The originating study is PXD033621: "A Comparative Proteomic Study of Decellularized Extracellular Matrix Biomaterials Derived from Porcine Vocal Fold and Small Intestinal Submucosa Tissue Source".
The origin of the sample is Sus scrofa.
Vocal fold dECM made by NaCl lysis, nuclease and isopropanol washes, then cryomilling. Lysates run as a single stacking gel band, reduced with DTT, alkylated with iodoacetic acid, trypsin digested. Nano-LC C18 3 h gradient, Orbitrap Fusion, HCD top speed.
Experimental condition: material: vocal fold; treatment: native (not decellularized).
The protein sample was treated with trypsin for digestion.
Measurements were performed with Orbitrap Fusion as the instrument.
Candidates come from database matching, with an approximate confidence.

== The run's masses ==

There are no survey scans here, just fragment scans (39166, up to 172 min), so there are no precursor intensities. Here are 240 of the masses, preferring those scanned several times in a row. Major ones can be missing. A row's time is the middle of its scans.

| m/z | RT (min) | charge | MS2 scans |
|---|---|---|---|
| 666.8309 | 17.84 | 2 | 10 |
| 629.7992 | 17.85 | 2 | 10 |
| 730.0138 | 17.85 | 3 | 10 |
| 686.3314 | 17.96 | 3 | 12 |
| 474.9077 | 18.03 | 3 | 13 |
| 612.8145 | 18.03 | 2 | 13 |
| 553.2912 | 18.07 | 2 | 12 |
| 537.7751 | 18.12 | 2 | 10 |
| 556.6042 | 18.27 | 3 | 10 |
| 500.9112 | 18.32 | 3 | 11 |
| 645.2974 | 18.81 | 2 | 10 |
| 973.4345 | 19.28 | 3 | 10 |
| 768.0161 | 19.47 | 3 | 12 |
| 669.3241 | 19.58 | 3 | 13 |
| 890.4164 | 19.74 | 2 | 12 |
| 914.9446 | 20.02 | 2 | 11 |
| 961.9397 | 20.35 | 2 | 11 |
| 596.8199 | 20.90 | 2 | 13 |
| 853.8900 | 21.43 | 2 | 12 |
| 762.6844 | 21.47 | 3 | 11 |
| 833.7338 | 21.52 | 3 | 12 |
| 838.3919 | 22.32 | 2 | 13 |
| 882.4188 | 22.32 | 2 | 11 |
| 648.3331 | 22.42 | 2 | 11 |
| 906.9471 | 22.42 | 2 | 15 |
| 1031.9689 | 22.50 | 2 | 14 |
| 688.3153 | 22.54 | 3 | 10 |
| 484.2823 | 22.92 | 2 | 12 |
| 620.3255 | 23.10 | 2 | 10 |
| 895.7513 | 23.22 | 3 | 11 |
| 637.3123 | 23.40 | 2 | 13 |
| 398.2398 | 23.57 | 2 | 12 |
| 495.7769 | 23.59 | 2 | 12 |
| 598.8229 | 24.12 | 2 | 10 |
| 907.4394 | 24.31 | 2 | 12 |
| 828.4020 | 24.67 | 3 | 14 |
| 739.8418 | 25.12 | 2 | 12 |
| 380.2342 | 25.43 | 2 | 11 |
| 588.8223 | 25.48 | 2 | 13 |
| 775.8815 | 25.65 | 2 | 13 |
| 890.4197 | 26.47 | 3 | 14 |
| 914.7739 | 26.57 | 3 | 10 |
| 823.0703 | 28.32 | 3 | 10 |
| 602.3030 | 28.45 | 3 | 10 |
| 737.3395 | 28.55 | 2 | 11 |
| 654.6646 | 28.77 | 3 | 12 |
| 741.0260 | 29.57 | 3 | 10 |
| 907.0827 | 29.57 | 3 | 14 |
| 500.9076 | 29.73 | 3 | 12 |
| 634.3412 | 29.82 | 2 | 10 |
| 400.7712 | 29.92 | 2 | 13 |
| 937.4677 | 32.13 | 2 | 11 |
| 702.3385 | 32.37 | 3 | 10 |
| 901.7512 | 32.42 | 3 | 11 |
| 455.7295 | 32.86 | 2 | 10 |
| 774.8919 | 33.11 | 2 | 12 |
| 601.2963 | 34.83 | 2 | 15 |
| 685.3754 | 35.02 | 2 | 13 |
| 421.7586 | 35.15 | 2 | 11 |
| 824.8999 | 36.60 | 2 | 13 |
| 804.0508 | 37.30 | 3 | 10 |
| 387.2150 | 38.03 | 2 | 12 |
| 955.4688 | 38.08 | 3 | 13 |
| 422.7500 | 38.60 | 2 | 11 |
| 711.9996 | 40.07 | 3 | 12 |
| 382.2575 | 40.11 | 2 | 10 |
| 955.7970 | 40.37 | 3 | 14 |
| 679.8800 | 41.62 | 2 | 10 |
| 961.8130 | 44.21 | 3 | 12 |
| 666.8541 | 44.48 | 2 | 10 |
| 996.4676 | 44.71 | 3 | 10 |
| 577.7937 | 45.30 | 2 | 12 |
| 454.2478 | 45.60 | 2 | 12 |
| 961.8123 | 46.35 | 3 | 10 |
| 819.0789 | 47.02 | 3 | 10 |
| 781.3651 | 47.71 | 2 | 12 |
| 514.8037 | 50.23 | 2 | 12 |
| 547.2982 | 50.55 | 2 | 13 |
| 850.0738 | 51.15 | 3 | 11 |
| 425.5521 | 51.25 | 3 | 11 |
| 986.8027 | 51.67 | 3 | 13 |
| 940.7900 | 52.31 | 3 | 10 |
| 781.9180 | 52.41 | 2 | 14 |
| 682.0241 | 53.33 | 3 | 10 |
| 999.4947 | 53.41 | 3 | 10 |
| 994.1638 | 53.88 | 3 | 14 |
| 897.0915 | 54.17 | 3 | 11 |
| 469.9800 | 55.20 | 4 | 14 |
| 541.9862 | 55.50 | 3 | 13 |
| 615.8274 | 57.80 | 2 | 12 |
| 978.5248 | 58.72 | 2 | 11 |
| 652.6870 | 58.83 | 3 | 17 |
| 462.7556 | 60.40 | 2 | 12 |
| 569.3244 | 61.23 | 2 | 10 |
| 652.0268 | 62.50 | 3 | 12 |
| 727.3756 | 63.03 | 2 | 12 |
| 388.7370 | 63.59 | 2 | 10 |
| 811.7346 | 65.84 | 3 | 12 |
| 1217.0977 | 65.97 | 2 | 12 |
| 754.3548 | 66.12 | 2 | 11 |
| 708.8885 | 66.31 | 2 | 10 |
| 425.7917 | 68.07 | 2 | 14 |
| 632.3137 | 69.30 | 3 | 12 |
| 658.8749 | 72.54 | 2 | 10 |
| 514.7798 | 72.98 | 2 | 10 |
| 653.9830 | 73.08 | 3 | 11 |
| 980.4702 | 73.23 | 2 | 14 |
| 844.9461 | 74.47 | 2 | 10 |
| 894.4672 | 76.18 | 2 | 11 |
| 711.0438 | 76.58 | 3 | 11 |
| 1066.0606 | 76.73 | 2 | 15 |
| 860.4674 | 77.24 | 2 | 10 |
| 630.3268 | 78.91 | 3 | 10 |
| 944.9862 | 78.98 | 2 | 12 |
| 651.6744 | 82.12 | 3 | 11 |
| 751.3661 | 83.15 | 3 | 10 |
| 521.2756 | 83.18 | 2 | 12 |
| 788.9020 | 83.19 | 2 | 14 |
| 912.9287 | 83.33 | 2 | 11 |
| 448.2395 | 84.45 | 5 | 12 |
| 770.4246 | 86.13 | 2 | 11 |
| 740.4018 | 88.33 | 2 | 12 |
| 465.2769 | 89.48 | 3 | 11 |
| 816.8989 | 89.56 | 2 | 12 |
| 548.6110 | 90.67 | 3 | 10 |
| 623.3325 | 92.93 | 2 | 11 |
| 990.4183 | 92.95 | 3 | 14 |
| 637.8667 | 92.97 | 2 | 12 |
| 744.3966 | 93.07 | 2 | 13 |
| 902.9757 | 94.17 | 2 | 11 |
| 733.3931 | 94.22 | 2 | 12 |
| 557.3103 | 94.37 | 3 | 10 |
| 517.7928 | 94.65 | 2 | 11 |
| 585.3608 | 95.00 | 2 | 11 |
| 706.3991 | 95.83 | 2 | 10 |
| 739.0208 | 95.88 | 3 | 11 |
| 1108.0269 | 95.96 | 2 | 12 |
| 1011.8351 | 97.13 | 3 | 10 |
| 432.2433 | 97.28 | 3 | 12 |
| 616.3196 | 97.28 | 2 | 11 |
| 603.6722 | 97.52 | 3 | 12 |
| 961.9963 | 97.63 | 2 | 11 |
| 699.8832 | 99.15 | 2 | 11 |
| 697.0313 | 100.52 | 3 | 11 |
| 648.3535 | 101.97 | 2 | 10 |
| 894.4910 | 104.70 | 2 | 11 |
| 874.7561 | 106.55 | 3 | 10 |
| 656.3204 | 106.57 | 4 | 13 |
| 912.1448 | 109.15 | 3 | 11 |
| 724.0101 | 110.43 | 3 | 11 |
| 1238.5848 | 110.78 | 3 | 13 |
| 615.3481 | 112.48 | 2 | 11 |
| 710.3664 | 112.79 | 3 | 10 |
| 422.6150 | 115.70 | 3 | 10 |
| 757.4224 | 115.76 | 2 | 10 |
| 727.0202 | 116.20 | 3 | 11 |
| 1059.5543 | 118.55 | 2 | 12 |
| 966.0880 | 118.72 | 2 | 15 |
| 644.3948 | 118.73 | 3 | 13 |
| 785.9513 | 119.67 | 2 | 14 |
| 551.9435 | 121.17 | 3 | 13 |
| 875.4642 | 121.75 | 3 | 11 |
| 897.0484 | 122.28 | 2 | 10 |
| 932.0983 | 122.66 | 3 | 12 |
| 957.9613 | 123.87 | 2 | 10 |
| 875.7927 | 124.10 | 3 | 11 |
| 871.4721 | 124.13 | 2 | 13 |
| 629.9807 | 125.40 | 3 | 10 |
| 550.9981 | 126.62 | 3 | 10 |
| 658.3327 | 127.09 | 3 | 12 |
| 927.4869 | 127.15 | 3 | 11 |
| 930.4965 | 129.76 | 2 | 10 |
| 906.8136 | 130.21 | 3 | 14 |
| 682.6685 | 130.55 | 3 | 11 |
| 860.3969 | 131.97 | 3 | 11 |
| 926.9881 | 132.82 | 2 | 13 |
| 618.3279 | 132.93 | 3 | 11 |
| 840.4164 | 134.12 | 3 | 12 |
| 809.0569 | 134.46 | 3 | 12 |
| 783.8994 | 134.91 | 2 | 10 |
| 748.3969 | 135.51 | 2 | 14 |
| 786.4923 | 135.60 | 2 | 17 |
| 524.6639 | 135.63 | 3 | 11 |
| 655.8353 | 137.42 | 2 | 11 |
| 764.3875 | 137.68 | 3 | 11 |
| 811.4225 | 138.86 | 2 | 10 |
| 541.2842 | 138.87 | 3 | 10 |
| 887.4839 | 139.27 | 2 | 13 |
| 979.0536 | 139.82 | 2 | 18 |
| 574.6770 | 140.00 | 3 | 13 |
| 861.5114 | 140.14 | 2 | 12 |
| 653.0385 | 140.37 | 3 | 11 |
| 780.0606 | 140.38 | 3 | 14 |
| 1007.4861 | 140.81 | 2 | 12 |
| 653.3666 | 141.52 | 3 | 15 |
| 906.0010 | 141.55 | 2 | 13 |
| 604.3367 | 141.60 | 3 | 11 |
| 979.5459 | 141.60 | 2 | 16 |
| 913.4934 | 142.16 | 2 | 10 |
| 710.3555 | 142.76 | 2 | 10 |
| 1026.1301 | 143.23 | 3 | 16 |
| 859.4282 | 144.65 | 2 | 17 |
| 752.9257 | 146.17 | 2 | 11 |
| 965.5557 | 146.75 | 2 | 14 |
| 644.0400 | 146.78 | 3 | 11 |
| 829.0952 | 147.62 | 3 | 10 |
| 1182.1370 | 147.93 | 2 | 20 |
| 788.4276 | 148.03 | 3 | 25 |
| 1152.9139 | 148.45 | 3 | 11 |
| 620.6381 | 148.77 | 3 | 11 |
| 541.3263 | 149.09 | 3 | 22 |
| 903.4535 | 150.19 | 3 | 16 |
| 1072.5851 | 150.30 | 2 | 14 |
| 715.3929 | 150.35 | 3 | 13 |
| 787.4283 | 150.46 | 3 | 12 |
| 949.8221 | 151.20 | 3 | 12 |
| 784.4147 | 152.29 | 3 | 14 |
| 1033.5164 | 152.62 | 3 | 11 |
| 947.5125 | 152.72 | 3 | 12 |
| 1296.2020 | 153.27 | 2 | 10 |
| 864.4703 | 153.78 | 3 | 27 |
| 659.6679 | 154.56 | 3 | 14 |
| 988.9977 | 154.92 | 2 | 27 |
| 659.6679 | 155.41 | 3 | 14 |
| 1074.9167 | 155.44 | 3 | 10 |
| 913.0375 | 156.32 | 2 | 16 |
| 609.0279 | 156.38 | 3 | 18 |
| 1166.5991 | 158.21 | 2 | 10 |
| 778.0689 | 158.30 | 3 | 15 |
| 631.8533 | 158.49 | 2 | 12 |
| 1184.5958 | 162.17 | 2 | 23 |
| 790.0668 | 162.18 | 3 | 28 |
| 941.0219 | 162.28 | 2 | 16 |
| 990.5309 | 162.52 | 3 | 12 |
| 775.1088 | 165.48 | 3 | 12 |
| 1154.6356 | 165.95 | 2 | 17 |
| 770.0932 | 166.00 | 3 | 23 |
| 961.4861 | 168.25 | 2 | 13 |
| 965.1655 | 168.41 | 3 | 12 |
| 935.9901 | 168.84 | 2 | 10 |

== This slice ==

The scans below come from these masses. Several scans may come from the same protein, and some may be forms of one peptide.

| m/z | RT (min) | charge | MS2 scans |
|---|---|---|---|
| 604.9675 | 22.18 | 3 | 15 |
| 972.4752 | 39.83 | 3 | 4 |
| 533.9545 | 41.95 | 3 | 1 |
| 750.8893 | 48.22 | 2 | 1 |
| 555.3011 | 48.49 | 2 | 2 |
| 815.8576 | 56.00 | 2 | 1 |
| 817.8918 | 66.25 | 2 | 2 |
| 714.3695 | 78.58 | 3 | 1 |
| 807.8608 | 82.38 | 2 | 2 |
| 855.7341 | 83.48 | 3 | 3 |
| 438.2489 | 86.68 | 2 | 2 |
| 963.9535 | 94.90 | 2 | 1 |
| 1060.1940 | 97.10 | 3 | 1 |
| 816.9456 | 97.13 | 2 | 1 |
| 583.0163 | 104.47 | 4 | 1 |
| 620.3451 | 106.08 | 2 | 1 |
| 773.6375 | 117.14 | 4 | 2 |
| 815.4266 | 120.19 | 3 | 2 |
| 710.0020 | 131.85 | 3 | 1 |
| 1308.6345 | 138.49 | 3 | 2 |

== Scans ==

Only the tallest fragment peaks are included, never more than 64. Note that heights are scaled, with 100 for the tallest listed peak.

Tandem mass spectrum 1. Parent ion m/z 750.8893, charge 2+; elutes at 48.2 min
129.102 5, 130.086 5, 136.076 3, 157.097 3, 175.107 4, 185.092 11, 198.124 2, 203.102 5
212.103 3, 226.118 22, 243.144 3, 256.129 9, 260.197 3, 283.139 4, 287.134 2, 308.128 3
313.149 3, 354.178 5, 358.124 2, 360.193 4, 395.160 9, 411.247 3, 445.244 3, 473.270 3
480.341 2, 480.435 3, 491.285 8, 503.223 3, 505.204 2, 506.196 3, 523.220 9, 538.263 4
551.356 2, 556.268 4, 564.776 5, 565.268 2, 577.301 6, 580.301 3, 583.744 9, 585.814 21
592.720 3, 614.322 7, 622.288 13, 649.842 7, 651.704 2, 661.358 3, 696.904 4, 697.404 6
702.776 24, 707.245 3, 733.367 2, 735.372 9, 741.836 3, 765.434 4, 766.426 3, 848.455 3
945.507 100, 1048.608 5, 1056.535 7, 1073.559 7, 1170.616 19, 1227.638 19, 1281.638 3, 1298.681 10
Ion assignments:
mz,ion
308.128,y2 +C[Carboxymethyl]K
395.160,y3 +S
523.220,y4 +Q
622.288,y5 +V
735.372,y6 +L
848.455,y7 +L
945.507,y8 +P
1073.559,y9 +Q
1170.616,y10 +P
585.814,y10++
1227.638,y11 +G
614.322,y11++
1298.681,y12 +A
649.842,y12++
203.102,b2 +TT
556.268,b6
129.102,y1-H2O
130.086,y1-NH3
505.204,y4-H2O
506.196,y4-NH3
1056.535,y9-NH3
577.301,y10-NH3++
1281.638,y12-NH3
185.092,b2-H2O
256.129,b3-H2O
313.149,b4-H2O
538.263,b6-H2O
175.107,a2
198.124,PQ-CO internal
226.118,PQ internal
283.139,GPQ internal
354.178,AGPQ internal
551.356,PLLVQ internal
Leading candidate: TTAGPQPLLVQSC[Carboxymethyl]K (confidence 99%)

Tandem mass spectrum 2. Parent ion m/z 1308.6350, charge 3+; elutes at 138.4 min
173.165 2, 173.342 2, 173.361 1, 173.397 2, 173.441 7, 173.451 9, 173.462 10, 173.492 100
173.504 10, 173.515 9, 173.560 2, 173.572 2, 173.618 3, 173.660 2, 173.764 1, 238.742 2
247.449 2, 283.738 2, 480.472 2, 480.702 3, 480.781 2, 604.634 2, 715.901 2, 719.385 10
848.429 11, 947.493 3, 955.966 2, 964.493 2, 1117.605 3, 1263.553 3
Ion assignments:
mz,ion
719.385,y6
848.429,y7 +E
947.493,y8 +V
1117.605,y10 +GL
964.493,y18++
1263.553,b13
955.966,y18-NH3++
Leading candidate: ALC[Carboxymethyl]GFTEAAAQAAYLVGVSDPNSQAGQQGLVEPTQFAR (confidence 60%)

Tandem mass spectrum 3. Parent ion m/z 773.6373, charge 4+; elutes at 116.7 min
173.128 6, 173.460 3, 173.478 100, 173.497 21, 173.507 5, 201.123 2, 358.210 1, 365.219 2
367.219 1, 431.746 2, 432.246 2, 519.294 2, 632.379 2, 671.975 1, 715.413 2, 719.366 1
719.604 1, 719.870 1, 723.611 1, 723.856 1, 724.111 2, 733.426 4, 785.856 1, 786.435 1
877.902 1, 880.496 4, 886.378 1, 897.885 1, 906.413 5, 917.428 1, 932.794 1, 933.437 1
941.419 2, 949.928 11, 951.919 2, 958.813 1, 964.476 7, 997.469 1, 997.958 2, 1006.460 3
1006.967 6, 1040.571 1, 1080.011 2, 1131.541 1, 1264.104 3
Ion assignments:
mz,ion
786.435,y7
877.902,y16++
906.413,y17++ +G
949.928,y18++ +S
1006.460,y19++ +L
1080.011,y20++ +F
1264.104,y24++
723.611,y28++++
201.123,b2 +TV
1040.571,y10-NH3
897.885,y17-NH3++
941.419,y18-NH3++
997.469,y19-H2O++
997.958,y19-NH3++
173.128,a2
723.856,y28++++ isotope
724.111,y28++++ 2nd isotope
1006.967,y19++ isotope
Leading candidate: TVPPAVPGITFLSGGQSEEEASINLNAINK, carrying a calcium ion in place of two protons (+37.947 Da) at an undetermined site (confidence 40%)

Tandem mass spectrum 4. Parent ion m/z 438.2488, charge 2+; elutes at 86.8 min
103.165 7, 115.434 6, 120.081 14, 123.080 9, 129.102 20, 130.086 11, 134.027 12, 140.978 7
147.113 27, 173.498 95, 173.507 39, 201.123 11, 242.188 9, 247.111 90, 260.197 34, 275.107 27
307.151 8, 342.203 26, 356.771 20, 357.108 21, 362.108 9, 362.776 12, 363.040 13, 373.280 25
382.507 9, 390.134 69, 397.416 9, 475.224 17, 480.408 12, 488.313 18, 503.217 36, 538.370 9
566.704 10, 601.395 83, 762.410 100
Ion assignments:
mz,ion
147.113,y1 +K
260.197,y2 +L
373.280,y3 +I
488.313,y4 +D
601.395,y5 +L
762.410,y6 +C[Carboxymethyl]
275.107,b2 +IC[Carboxymethyl]
503.217,b4 +LD
129.102,y1-H2O
130.086,y1-NH3
242.188,y2-H2O
247.111,a2
475.224,a4
342.203,LDI internal
390.134,C[Carboxymethyl]LD internal
Leading candidate: IC[Carboxymethyl]LDILK (confidence 98%)

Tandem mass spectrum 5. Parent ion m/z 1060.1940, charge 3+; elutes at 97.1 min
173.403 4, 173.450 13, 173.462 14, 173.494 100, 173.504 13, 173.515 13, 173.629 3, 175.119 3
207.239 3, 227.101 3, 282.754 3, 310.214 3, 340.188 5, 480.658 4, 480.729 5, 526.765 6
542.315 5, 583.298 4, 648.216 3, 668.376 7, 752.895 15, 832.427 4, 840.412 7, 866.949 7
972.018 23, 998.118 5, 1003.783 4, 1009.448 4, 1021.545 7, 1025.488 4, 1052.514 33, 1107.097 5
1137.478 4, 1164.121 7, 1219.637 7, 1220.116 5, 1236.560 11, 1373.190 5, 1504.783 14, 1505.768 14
Ion assignments:
mz,ion
175.119,y1 +R
668.376,y5
1052.514,y9
526.765,y9++
583.298,y10++ +L
1504.783,y13 +PEI
752.895,y13++
866.949,y15++ +VE
972.018,y17++ +PI
1021.545,y18++ +V
1164.121,y21++ +N[Deamidated]GI
1137.478,b10
1236.560,b11 +V
1219.637,y22-NH3++
310.214,IVP internal
340.188,PEI internal
Leading candidate: YASIC[Carboxymethyl]QQN[Deamidated]GIVPIVEPEILPDGDHDLKR (confidence 45%)

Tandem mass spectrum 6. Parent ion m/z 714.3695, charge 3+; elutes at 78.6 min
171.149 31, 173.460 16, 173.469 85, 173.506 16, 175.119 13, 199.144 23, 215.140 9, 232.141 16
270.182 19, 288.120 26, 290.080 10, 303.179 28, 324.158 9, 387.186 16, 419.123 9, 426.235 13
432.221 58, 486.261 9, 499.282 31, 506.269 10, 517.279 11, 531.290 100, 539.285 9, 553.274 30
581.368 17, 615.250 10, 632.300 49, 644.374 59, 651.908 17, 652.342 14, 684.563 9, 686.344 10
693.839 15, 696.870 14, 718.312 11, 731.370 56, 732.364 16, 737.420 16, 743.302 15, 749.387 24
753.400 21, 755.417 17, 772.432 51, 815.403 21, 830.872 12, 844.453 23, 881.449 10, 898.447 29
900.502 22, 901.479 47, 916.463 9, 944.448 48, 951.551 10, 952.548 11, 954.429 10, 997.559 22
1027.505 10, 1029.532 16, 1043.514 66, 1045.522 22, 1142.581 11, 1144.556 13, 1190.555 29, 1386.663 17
Ion assignments:
mz,ion
175.119,y1 +R
232.141,y2 +G
303.179,y3 +A
432.221,y4 +E
531.290,y5 +V
644.374,y6 +L
772.432,y7 +Q
901.479,y8 +E
1029.532,y9 +Q
1190.555,y10 +C[Carboxymethyl]
1386.663,y12 +PV
693.839,y12++
199.144,b2 +VV
270.182,b3 +A
581.368,b6 +PTI
951.551,b10
506.269,y9-H2O++
737.420,b8-H2O
171.149,a2
419.123,C[Carboxymethyl]QE internal
743.302,PVC[Carboxymethyl]QEQ internal
952.548,b10 isotope
Leading candidate: VVAPTISSPVC[Carboxymethyl]QEQLVEAGR (confidence 99%)

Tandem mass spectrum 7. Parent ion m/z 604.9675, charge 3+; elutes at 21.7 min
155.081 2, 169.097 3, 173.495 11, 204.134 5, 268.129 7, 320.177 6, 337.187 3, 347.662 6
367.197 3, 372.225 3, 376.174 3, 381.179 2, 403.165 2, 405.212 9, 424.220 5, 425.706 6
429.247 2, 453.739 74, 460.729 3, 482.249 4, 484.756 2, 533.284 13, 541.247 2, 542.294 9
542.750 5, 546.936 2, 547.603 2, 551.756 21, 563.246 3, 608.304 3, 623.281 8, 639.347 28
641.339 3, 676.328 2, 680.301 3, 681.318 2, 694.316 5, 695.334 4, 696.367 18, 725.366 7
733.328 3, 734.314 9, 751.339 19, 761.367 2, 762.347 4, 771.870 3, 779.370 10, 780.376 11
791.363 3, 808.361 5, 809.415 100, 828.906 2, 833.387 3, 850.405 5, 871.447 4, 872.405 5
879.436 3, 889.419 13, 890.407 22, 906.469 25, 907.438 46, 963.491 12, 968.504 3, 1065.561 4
Ion assignments: -
Leading candidate: no peptide assigned

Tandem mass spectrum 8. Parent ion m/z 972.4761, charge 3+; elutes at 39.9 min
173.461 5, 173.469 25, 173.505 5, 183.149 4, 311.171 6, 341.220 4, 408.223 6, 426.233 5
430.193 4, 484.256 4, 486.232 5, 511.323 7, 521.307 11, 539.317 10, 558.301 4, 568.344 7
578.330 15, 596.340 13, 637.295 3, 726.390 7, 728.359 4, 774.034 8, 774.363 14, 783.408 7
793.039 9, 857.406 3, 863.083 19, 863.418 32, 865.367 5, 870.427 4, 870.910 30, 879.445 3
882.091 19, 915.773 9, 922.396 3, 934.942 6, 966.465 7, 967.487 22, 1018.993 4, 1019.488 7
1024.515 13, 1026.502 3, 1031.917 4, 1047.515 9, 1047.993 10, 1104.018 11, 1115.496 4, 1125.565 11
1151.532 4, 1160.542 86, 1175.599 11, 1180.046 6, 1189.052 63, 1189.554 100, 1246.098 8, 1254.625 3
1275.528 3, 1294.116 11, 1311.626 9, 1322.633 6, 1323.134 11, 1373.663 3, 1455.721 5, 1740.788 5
Ion assignments: -
Leading candidate: unassigned

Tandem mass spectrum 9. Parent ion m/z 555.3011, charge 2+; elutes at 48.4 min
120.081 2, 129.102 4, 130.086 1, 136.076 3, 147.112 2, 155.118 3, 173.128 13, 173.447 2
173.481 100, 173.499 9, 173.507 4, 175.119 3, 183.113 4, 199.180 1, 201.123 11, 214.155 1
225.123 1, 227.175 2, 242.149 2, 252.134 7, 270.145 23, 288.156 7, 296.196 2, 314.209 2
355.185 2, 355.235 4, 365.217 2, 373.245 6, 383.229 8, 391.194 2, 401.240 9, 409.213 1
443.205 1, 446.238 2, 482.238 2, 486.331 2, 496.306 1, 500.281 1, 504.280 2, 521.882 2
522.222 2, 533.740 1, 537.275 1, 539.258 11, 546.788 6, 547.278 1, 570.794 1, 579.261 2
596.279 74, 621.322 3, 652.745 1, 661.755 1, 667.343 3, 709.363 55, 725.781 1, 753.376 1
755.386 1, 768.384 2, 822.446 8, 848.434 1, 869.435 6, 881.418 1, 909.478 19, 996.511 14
Ion assignments:
mz,ion
175.119,y1 +R
482.238,y4 +GSY
539.258,y5 +G
596.279,y6 +G
709.363,y7 +L
355.185,y7++
822.446,y8 +I
909.478,y9 +S
996.511,y10 +S
201.123,b2 +IS
288.156,b3 +S
401.240,b4 +I
446.238,y9-H2O++
183.113,b2-H2O
270.145,b3-H2O
383.229,b4-H2O
173.128,a2
373.245,a4
546.788,precursor-NH3++
199.180,IL-CO internal
227.175,IL internal
296.196,SIL-H2O internal
314.209,SIL internal
136.076,imm Y
Leading candidate: ISSILGGGSYR (confidence 99%)

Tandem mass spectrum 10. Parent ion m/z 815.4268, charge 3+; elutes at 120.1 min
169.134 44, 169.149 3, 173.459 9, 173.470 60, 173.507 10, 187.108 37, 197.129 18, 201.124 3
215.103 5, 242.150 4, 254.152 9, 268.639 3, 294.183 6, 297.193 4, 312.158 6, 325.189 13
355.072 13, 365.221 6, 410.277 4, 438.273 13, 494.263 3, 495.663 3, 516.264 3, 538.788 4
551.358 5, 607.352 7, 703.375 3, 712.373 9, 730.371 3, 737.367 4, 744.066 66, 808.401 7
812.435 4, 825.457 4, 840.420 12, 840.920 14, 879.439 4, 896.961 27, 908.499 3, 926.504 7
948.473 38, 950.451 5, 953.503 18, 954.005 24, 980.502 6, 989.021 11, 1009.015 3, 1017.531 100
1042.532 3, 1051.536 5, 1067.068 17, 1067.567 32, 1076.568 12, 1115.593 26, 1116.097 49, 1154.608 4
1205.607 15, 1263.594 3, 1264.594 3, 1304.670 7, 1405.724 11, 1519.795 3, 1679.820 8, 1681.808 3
Ion assignments:
mz,ion
294.183,y2 +FK
365.221,y3 +A
494.263,y4 +E
607.352,y5 +I
948.473,y8 +PED
1076.568,y9 +K
538.788,y9++
1205.607,y10 +E
1304.670,y11 +V
1405.724,y12 +T
703.375,y12++
1679.820,y14 +C[Carboxymethyl]I
840.420,y14++
896.961,y15++ +I
953.503,y16++ +I
989.021,y17++ +A
1017.531,y18++ +G
1067.068,y19++ +V
1115.593,y20++ +P
744.066,y20+++
215.103,b2 +DV
312.158,b3 +P
980.502,y17-NH3++
1009.015,y18-NH3++
187.108,a2
169.134,VP-CO internal
197.129,VP internal
201.124,TV internal
242.150,GAI internal
254.152,PVG internal
325.189,PVGA internal
438.273,PVGAI internal
551.358,PVGAII internal
840.920,y14++ isotope
954.005,y16++ isotope
1067.567,y19++ isotope
1116.097,y20++ isotope
Leading candidate: DVPVGAIIC[Carboxymethyl]ITVEKPEDIEAFK (confidence 99%)

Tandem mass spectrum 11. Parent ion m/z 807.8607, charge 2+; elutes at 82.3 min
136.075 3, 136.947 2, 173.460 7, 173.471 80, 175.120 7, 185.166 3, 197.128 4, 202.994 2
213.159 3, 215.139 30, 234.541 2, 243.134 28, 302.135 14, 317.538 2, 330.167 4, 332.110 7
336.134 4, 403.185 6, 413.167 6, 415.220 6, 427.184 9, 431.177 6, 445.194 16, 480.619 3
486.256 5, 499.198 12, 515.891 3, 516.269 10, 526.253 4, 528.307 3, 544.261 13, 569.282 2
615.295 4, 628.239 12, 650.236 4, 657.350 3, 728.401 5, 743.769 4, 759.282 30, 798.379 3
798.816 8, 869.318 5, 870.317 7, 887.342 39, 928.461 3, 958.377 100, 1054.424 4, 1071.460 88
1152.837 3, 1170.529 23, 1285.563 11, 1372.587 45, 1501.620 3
Ion assignments:
mz,ion
175.120,y1 +R
336.134,y2 +C[Carboxymethyl]
499.198,y3 +Y
628.239,y4 +E
759.282,y5 +M
887.342,y6 +Q
958.377,y7 +A
1071.460,y8 +L
1170.529,y9 +V
1285.563,y10 +D
1372.587,y11 +S
1501.620,y12 +E
243.134,b2 +LE
330.167,b3 +S
445.194,b4 +D
544.261,b5 +V
657.350,b6 +L
870.317,y6-NH3
1054.424,y8-NH3
427.184,b4-H2O
526.253,b5-H2O
215.139,a2
516.269,a5
185.166,VL-CO internal
213.159,VL internal
302.135,SDV internal
332.110,ESD internal
415.220,SDVL internal
431.177,ESDV internal
136.075,imm Y
Leading candidate: LESDVLAQMEYC[Carboxymethyl]R (confidence 99%)

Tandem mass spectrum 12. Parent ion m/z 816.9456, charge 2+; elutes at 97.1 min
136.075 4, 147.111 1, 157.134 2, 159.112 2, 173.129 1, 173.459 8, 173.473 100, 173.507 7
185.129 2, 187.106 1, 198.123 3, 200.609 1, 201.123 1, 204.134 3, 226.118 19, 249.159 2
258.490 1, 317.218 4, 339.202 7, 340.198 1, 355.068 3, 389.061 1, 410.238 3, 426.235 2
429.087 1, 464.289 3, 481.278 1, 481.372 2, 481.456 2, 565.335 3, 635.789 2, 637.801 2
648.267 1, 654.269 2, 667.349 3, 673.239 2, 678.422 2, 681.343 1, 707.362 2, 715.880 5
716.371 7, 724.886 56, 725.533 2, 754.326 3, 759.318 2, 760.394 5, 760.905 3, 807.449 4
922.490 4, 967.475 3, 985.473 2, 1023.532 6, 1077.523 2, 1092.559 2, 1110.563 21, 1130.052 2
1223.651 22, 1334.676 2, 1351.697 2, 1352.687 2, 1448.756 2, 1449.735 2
Ion assignments:
mz,ion
147.111,y1 +K
204.134,y2 +G
317.218,y3 +L
464.289,y4 +F
565.335,y5 +T
678.422,y6 +L
807.449,y7 +E
922.490,y8 +D
1023.532,y9 +T
1110.563,y10 +S
1223.651,y11 +L
1351.697,y12 +Q
1448.756,y13 +P
724.886,y13++
760.394,y14++ +A
185.129,b2 +IA
410.238,b4 +PQ
187.106,y2-NH3
1092.559,y10-H2O
1334.676,y12-NH3
667.349,y12-H2O++
715.880,y13-H2O++
716.371,y13-NH3++
157.134,a2
173.129,LS-CO internal
198.123,PQ-CO internal
201.123,LS internal
226.118,PQ internal
339.202,PQL internal
426.235,PQLS internal
Leading candidate: IAPQLSTDELTFLGK (confidence 99%)

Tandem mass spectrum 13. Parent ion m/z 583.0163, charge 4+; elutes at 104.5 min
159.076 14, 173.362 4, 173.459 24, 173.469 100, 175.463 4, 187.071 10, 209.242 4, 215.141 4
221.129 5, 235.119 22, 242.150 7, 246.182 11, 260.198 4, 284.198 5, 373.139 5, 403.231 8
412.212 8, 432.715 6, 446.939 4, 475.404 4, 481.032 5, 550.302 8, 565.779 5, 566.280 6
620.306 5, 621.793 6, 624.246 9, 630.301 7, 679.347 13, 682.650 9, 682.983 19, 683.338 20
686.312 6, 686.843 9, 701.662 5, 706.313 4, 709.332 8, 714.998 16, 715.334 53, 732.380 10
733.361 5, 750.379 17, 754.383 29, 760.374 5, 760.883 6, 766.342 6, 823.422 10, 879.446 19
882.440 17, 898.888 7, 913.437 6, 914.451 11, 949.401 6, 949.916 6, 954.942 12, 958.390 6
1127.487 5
Ion assignments:
mz,ion
246.182,y2 +VK
732.380,y6
879.446,y7 +F
565.779,y9++ +NH
630.301,y10++ +E
686.843,y11++ +L
760.374,y12++ +F
954.942,y15++ +LC[Carboxymethyl]D
682.650,y16+++ +H
714.998,y17+++ +P
187.071,b2 +AD
621.793,y10-NH3++
159.076,a2
624.246,PHLC[Carboxymethyl]D internal
566.280,y9++ isotope
682.983,y16+++ isotope
Leading candidate: ADPHLC[Carboxymethyl]DFLENHFLDEEVK (confidence 99%)

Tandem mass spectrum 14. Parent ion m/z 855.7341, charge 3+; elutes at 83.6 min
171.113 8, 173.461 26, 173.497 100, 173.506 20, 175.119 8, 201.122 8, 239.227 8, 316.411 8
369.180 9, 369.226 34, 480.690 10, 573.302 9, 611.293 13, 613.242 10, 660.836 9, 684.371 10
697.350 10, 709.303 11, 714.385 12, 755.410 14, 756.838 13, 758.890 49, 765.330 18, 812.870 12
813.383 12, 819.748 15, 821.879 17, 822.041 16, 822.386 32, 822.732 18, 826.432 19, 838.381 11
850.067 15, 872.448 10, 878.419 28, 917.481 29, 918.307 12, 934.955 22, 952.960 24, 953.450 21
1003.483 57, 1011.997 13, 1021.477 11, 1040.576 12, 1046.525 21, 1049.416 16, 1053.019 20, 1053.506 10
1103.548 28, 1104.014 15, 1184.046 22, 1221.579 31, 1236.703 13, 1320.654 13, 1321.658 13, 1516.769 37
Ion assignments:
mz,ion
175.119,y1 +R
1221.579,y10
611.293,y10++
1320.654,y11 +V
660.836,y11++
1516.769,y13 +PV
758.890,y13++
872.448,y15++ +NI
952.960,y16++ +C[Carboxymethyl]
1003.483,y17++ +T
1053.019,y18++ +V
1103.548,y19++ +T
1184.046,y20++ +C[Carboxymethyl]
1049.416,b9
171.113,a2
850.067,precursor-NH3+++
1321.658,y11 isotope
Leading candidate: TPC[Carboxymethyl]TVTC[Carboxymethyl]NIPVVSGKEC[Carboxymethyl]EEIIR (confidence 90%)

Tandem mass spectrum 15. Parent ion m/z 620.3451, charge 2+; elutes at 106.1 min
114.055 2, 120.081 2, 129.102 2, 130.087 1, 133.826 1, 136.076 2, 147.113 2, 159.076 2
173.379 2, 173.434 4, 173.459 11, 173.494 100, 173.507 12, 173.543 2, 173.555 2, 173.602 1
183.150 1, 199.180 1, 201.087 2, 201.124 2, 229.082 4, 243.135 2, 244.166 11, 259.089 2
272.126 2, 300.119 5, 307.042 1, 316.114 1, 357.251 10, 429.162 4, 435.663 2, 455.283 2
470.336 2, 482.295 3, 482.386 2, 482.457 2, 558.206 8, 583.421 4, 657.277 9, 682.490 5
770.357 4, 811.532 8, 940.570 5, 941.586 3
Ion assignments:
mz,ion
147.113,y1 +K
244.166,y2 +P
357.251,y3 +L
470.336,y4 +I
583.421,y5 +L
682.490,y6 +V
811.532,y7 +E
940.570,y8 +E
114.055,b1 +[Acetyl]-A
229.082,b2 +D
300.119,b3 +A
429.162,b4 +E
558.206,b5 +E
657.277,b6 +V
770.357,b7 +L
129.102,y1-H2O
130.087,y1-NH3
201.087,a2
272.126,a3
316.114,DAE internal
Leading candidate: [Acetyl]-ADAEEVLILPK (confidence 99%)

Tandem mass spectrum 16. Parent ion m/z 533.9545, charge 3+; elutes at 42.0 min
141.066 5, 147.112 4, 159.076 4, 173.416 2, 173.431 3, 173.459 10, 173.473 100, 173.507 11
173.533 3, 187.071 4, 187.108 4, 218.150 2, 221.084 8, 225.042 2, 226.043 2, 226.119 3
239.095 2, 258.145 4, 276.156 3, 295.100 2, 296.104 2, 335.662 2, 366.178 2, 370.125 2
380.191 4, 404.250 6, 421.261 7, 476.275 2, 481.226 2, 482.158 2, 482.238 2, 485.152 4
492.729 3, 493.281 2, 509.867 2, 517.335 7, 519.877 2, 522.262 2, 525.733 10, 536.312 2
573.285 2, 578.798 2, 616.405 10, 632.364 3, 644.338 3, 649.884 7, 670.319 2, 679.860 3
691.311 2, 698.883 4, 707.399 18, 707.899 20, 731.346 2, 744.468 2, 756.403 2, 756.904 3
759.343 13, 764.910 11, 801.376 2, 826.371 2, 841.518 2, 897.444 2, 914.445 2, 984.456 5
Ion assignments:
mz,ion
147.112,y1 +K
218.150,y2 +A
404.250,y3 +K[Carboxymethyl]
517.335,y4 +I
616.405,y5 +V
744.468,y6 +Q
841.518,y7 +P
421.261,y7++
649.884,y11++
707.399,y12++ +D
764.910,y13++ +D
187.071,b2 +AD
759.343,b7
984.456,b9 +PQ
492.729,b9++
698.883,y12-NH3++
756.403,y13-NH3++
159.076,a2
731.346,a7
707.899,y12++ isotope
756.904,y13-NH3++ isotope
Leading candidate: ADDGRPFPQVIK[Carboxymethyl]AK (confidence 45%) or ADDGRPFPQVIKAK[Carboxymethyl] (confidence 25%)
The doubt is over which residue is modified.

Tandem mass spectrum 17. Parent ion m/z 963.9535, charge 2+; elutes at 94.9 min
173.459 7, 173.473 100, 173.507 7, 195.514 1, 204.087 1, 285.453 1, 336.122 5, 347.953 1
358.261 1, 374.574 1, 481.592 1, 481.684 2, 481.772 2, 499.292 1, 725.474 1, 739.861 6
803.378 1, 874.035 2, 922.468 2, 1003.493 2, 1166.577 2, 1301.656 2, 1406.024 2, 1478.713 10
Ion assignments:
mz,ion
803.378,y6
1003.493,y8 +SL
1166.577,y9 +Y
1478.713,y12 +PSQ
739.861,y12++
336.122,b3 +DGY
Leading candidate: DGYIPSQYSLQNWEAR (confidence 90%)

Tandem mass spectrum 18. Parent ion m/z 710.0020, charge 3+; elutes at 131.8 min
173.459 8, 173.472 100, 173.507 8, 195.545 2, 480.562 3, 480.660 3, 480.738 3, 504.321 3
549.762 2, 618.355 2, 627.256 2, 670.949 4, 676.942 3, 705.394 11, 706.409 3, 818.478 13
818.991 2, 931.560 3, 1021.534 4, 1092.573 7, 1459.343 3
Ion assignments:
mz,ion
504.321,y4
618.355,y5 +N
705.394,y6 +S
818.478,y7 +I
931.560,y8 +I
1092.573,y9 +C[Carboxymethyl]
Leading candidate: ESDFSQDVQC[Carboxymethyl]IISNPLFK (confidence 90%)

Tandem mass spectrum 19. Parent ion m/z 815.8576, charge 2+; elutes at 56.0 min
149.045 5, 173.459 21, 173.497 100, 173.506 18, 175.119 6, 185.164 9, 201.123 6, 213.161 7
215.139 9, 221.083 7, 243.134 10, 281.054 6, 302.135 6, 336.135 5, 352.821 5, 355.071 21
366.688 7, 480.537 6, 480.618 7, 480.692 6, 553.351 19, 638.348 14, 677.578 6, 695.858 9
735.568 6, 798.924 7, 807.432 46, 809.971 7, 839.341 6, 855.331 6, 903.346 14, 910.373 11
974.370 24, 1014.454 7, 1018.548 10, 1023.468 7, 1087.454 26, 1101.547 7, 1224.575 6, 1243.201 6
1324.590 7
Relative to scan 11, this peptide measures about 15.99 Da heavier. Recurring here: scan 11's b2, y1 and y2. Moved by the same mass: scan 11's y7 to 974.370, y8 to 1087.454.
Ion assignments:
mz,ion
175.119,y1 +R
336.135,y2 +C[Carboxymethyl]
974.370,y7
1087.454,y8 +L
243.134,b2 +LE
839.341,y6-CH4SO
910.373,y7-CH4SO
1324.590,y11-CH4SO
215.139,a2
Leading candidate: LESDVLAQM[Oxidation]EYC[Carboxymethyl]R (confidence 99%)

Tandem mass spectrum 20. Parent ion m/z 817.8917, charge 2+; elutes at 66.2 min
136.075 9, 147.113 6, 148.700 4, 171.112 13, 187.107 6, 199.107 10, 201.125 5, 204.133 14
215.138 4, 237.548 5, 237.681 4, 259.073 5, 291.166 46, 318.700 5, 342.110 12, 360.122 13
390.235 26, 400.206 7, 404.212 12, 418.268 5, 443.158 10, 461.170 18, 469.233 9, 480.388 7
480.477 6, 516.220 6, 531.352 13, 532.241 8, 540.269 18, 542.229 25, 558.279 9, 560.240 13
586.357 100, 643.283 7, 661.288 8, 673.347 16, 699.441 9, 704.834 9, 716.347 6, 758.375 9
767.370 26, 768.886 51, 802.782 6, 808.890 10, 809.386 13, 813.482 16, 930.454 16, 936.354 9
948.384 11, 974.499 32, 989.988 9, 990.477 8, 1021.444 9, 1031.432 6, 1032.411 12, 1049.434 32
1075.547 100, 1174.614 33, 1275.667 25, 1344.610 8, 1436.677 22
Against scan 14, this peptide measures about 930.41 Da lighter. The peaks in common include scan 14's b9. Moved by the same mass: scan 14's y10 to 291.166 (y3 here), y11 to 390.235 (y4 here), y13 to 586.357 (y6 here).
Ion assignments:
mz,ion
147.113,y1 +K
204.133,y2 +G
291.166,y3 +S
390.235,y4 +V
586.357,y6 +PV
699.441,y7 +I
813.482,y8 +N
974.499,y9 +C[Carboxymethyl]
1075.547,y10 +T
1174.614,y11 +V
1275.667,y12 +T
1436.677,y13 +C[Carboxymethyl]
767.370,y14++ +P
199.107,b2 +TP
360.122,b3 +C[Carboxymethyl]
461.170,b4 +T
560.240,b5 +V
661.288,b6 +T
1049.434,b9 +C[Carboxymethyl]NI
1344.610,b12 +PVV
187.107,y2-NH3
342.110,b3-H2O
443.158,b4-H2O
542.229,b5-H2O
1032.411,b9-NH3
171.112,a2
532.241,a5
808.890,precursor-H2O++
809.386,precursor-NH3++
201.125,TV internal
259.073,PC[Carboxymethyl] internal
Leading candidate: TPC[Carboxymethyl]TVTC[Carboxymethyl]NIPVVSGK (confidence 99%)

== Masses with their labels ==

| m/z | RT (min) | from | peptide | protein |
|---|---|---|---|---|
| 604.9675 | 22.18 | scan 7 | unknown | - |
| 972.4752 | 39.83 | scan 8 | unknown | - |
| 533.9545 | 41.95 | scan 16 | ADDGRPFPQVIK[Carboxymethyl]AK (only a guess) | ALDOA, if the peptide is right |
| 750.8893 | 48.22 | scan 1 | TTAGPQPLLVQSC[Carboxymethyl]K | TLN1 |
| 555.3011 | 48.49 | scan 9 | ISSILGGGSYR | Keratin, type I cytoskeletal 14 (A0A4X1UA21) (or a close relative) |
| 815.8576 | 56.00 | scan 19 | LESDVLAQM[Oxidation]EYC[Carboxymethyl]R | Fibrinogen beta chain (A0A8D0Z5X4) |
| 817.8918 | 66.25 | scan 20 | TPC[Carboxymethyl]TVTC[Carboxymethyl]NIPVVSGK | Fibrinogen beta chain (A0A8D0Z5X4) |
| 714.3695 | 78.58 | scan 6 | VVAPTISSPVC[Carboxymethyl]QEQLVEAGR | TLN1 |
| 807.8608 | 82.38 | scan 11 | LESDVLAQMEYC[Carboxymethyl]R | Fibrinogen beta chain (A0A8D0Z5X4) |
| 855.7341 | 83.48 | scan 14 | TPC[Carboxymethyl]TVTC[Carboxymethyl]NIPVVSGKEC[Carboxymethyl]EEIIR | Fibrinogen beta chain (A0A8D0Z5X4) |
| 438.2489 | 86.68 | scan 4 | IC[Carboxymethyl]LDILK | UBC core domain-containing protein (A0A8D0PWY2) |
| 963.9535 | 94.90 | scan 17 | DGYIPSQYSLQNWEAR | Glutathione synthetase (A0A4X1T8D9) |
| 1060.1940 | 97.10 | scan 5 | YASIC[Carboxymethyl]QQN[Deamidated]GIVPIVEPEILPDGDHDLKR (only a guess) | ALDOA, if the peptide is right |
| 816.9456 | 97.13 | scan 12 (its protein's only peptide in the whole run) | IAPQLSTDELTFLGK | Afamin (A0A8D1VCX2) (rests on one peptide) |
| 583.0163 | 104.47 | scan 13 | ADPHLC[Carboxymethyl]DFLENHFLDEEVK | Ferritin (A0A4X1VYT5) |
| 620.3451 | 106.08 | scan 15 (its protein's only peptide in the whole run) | [Acetyl]-ADAEEVLILPK | DKC1 (rests on one peptide) |
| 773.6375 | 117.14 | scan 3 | TVPPAVPGITFLSGGQSEEEASINLNAINK + a calcium ion in place of two protons (+37.947 Da) (site open) (only a guess) | ALDOA, if the peptide is right |
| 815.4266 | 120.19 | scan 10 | DVPVGAIIC[Carboxymethyl]ITVEKPEDIEAFK | DLAT |
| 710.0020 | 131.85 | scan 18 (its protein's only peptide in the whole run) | ESDFSQDVQC[Carboxymethyl]IISNPLFK | CD58 molecule (A0A8D1ZDS1) (rests on one peptide) |
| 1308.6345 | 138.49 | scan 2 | ALC[Carboxymethyl]GFTEAAAQAAYLVGVSDPNSQAGQQGLVEPTQFAR (uncertain) | TLN1, if the peptide is right |

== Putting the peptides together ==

- Scans 1 and 6: 2 peptides of Talin 1 (TLN1, A0A8D0MJU2). These scans cover residues 722-741 and 944-957 of its 2608 residues. Scan 2 may belong here too.
- Scans 11, 14, 19 and 20: 3 peptides of Fibrinogen beta chain (A0A8D0Z5X4). These scans cover residues 216-250 of its 534 residues.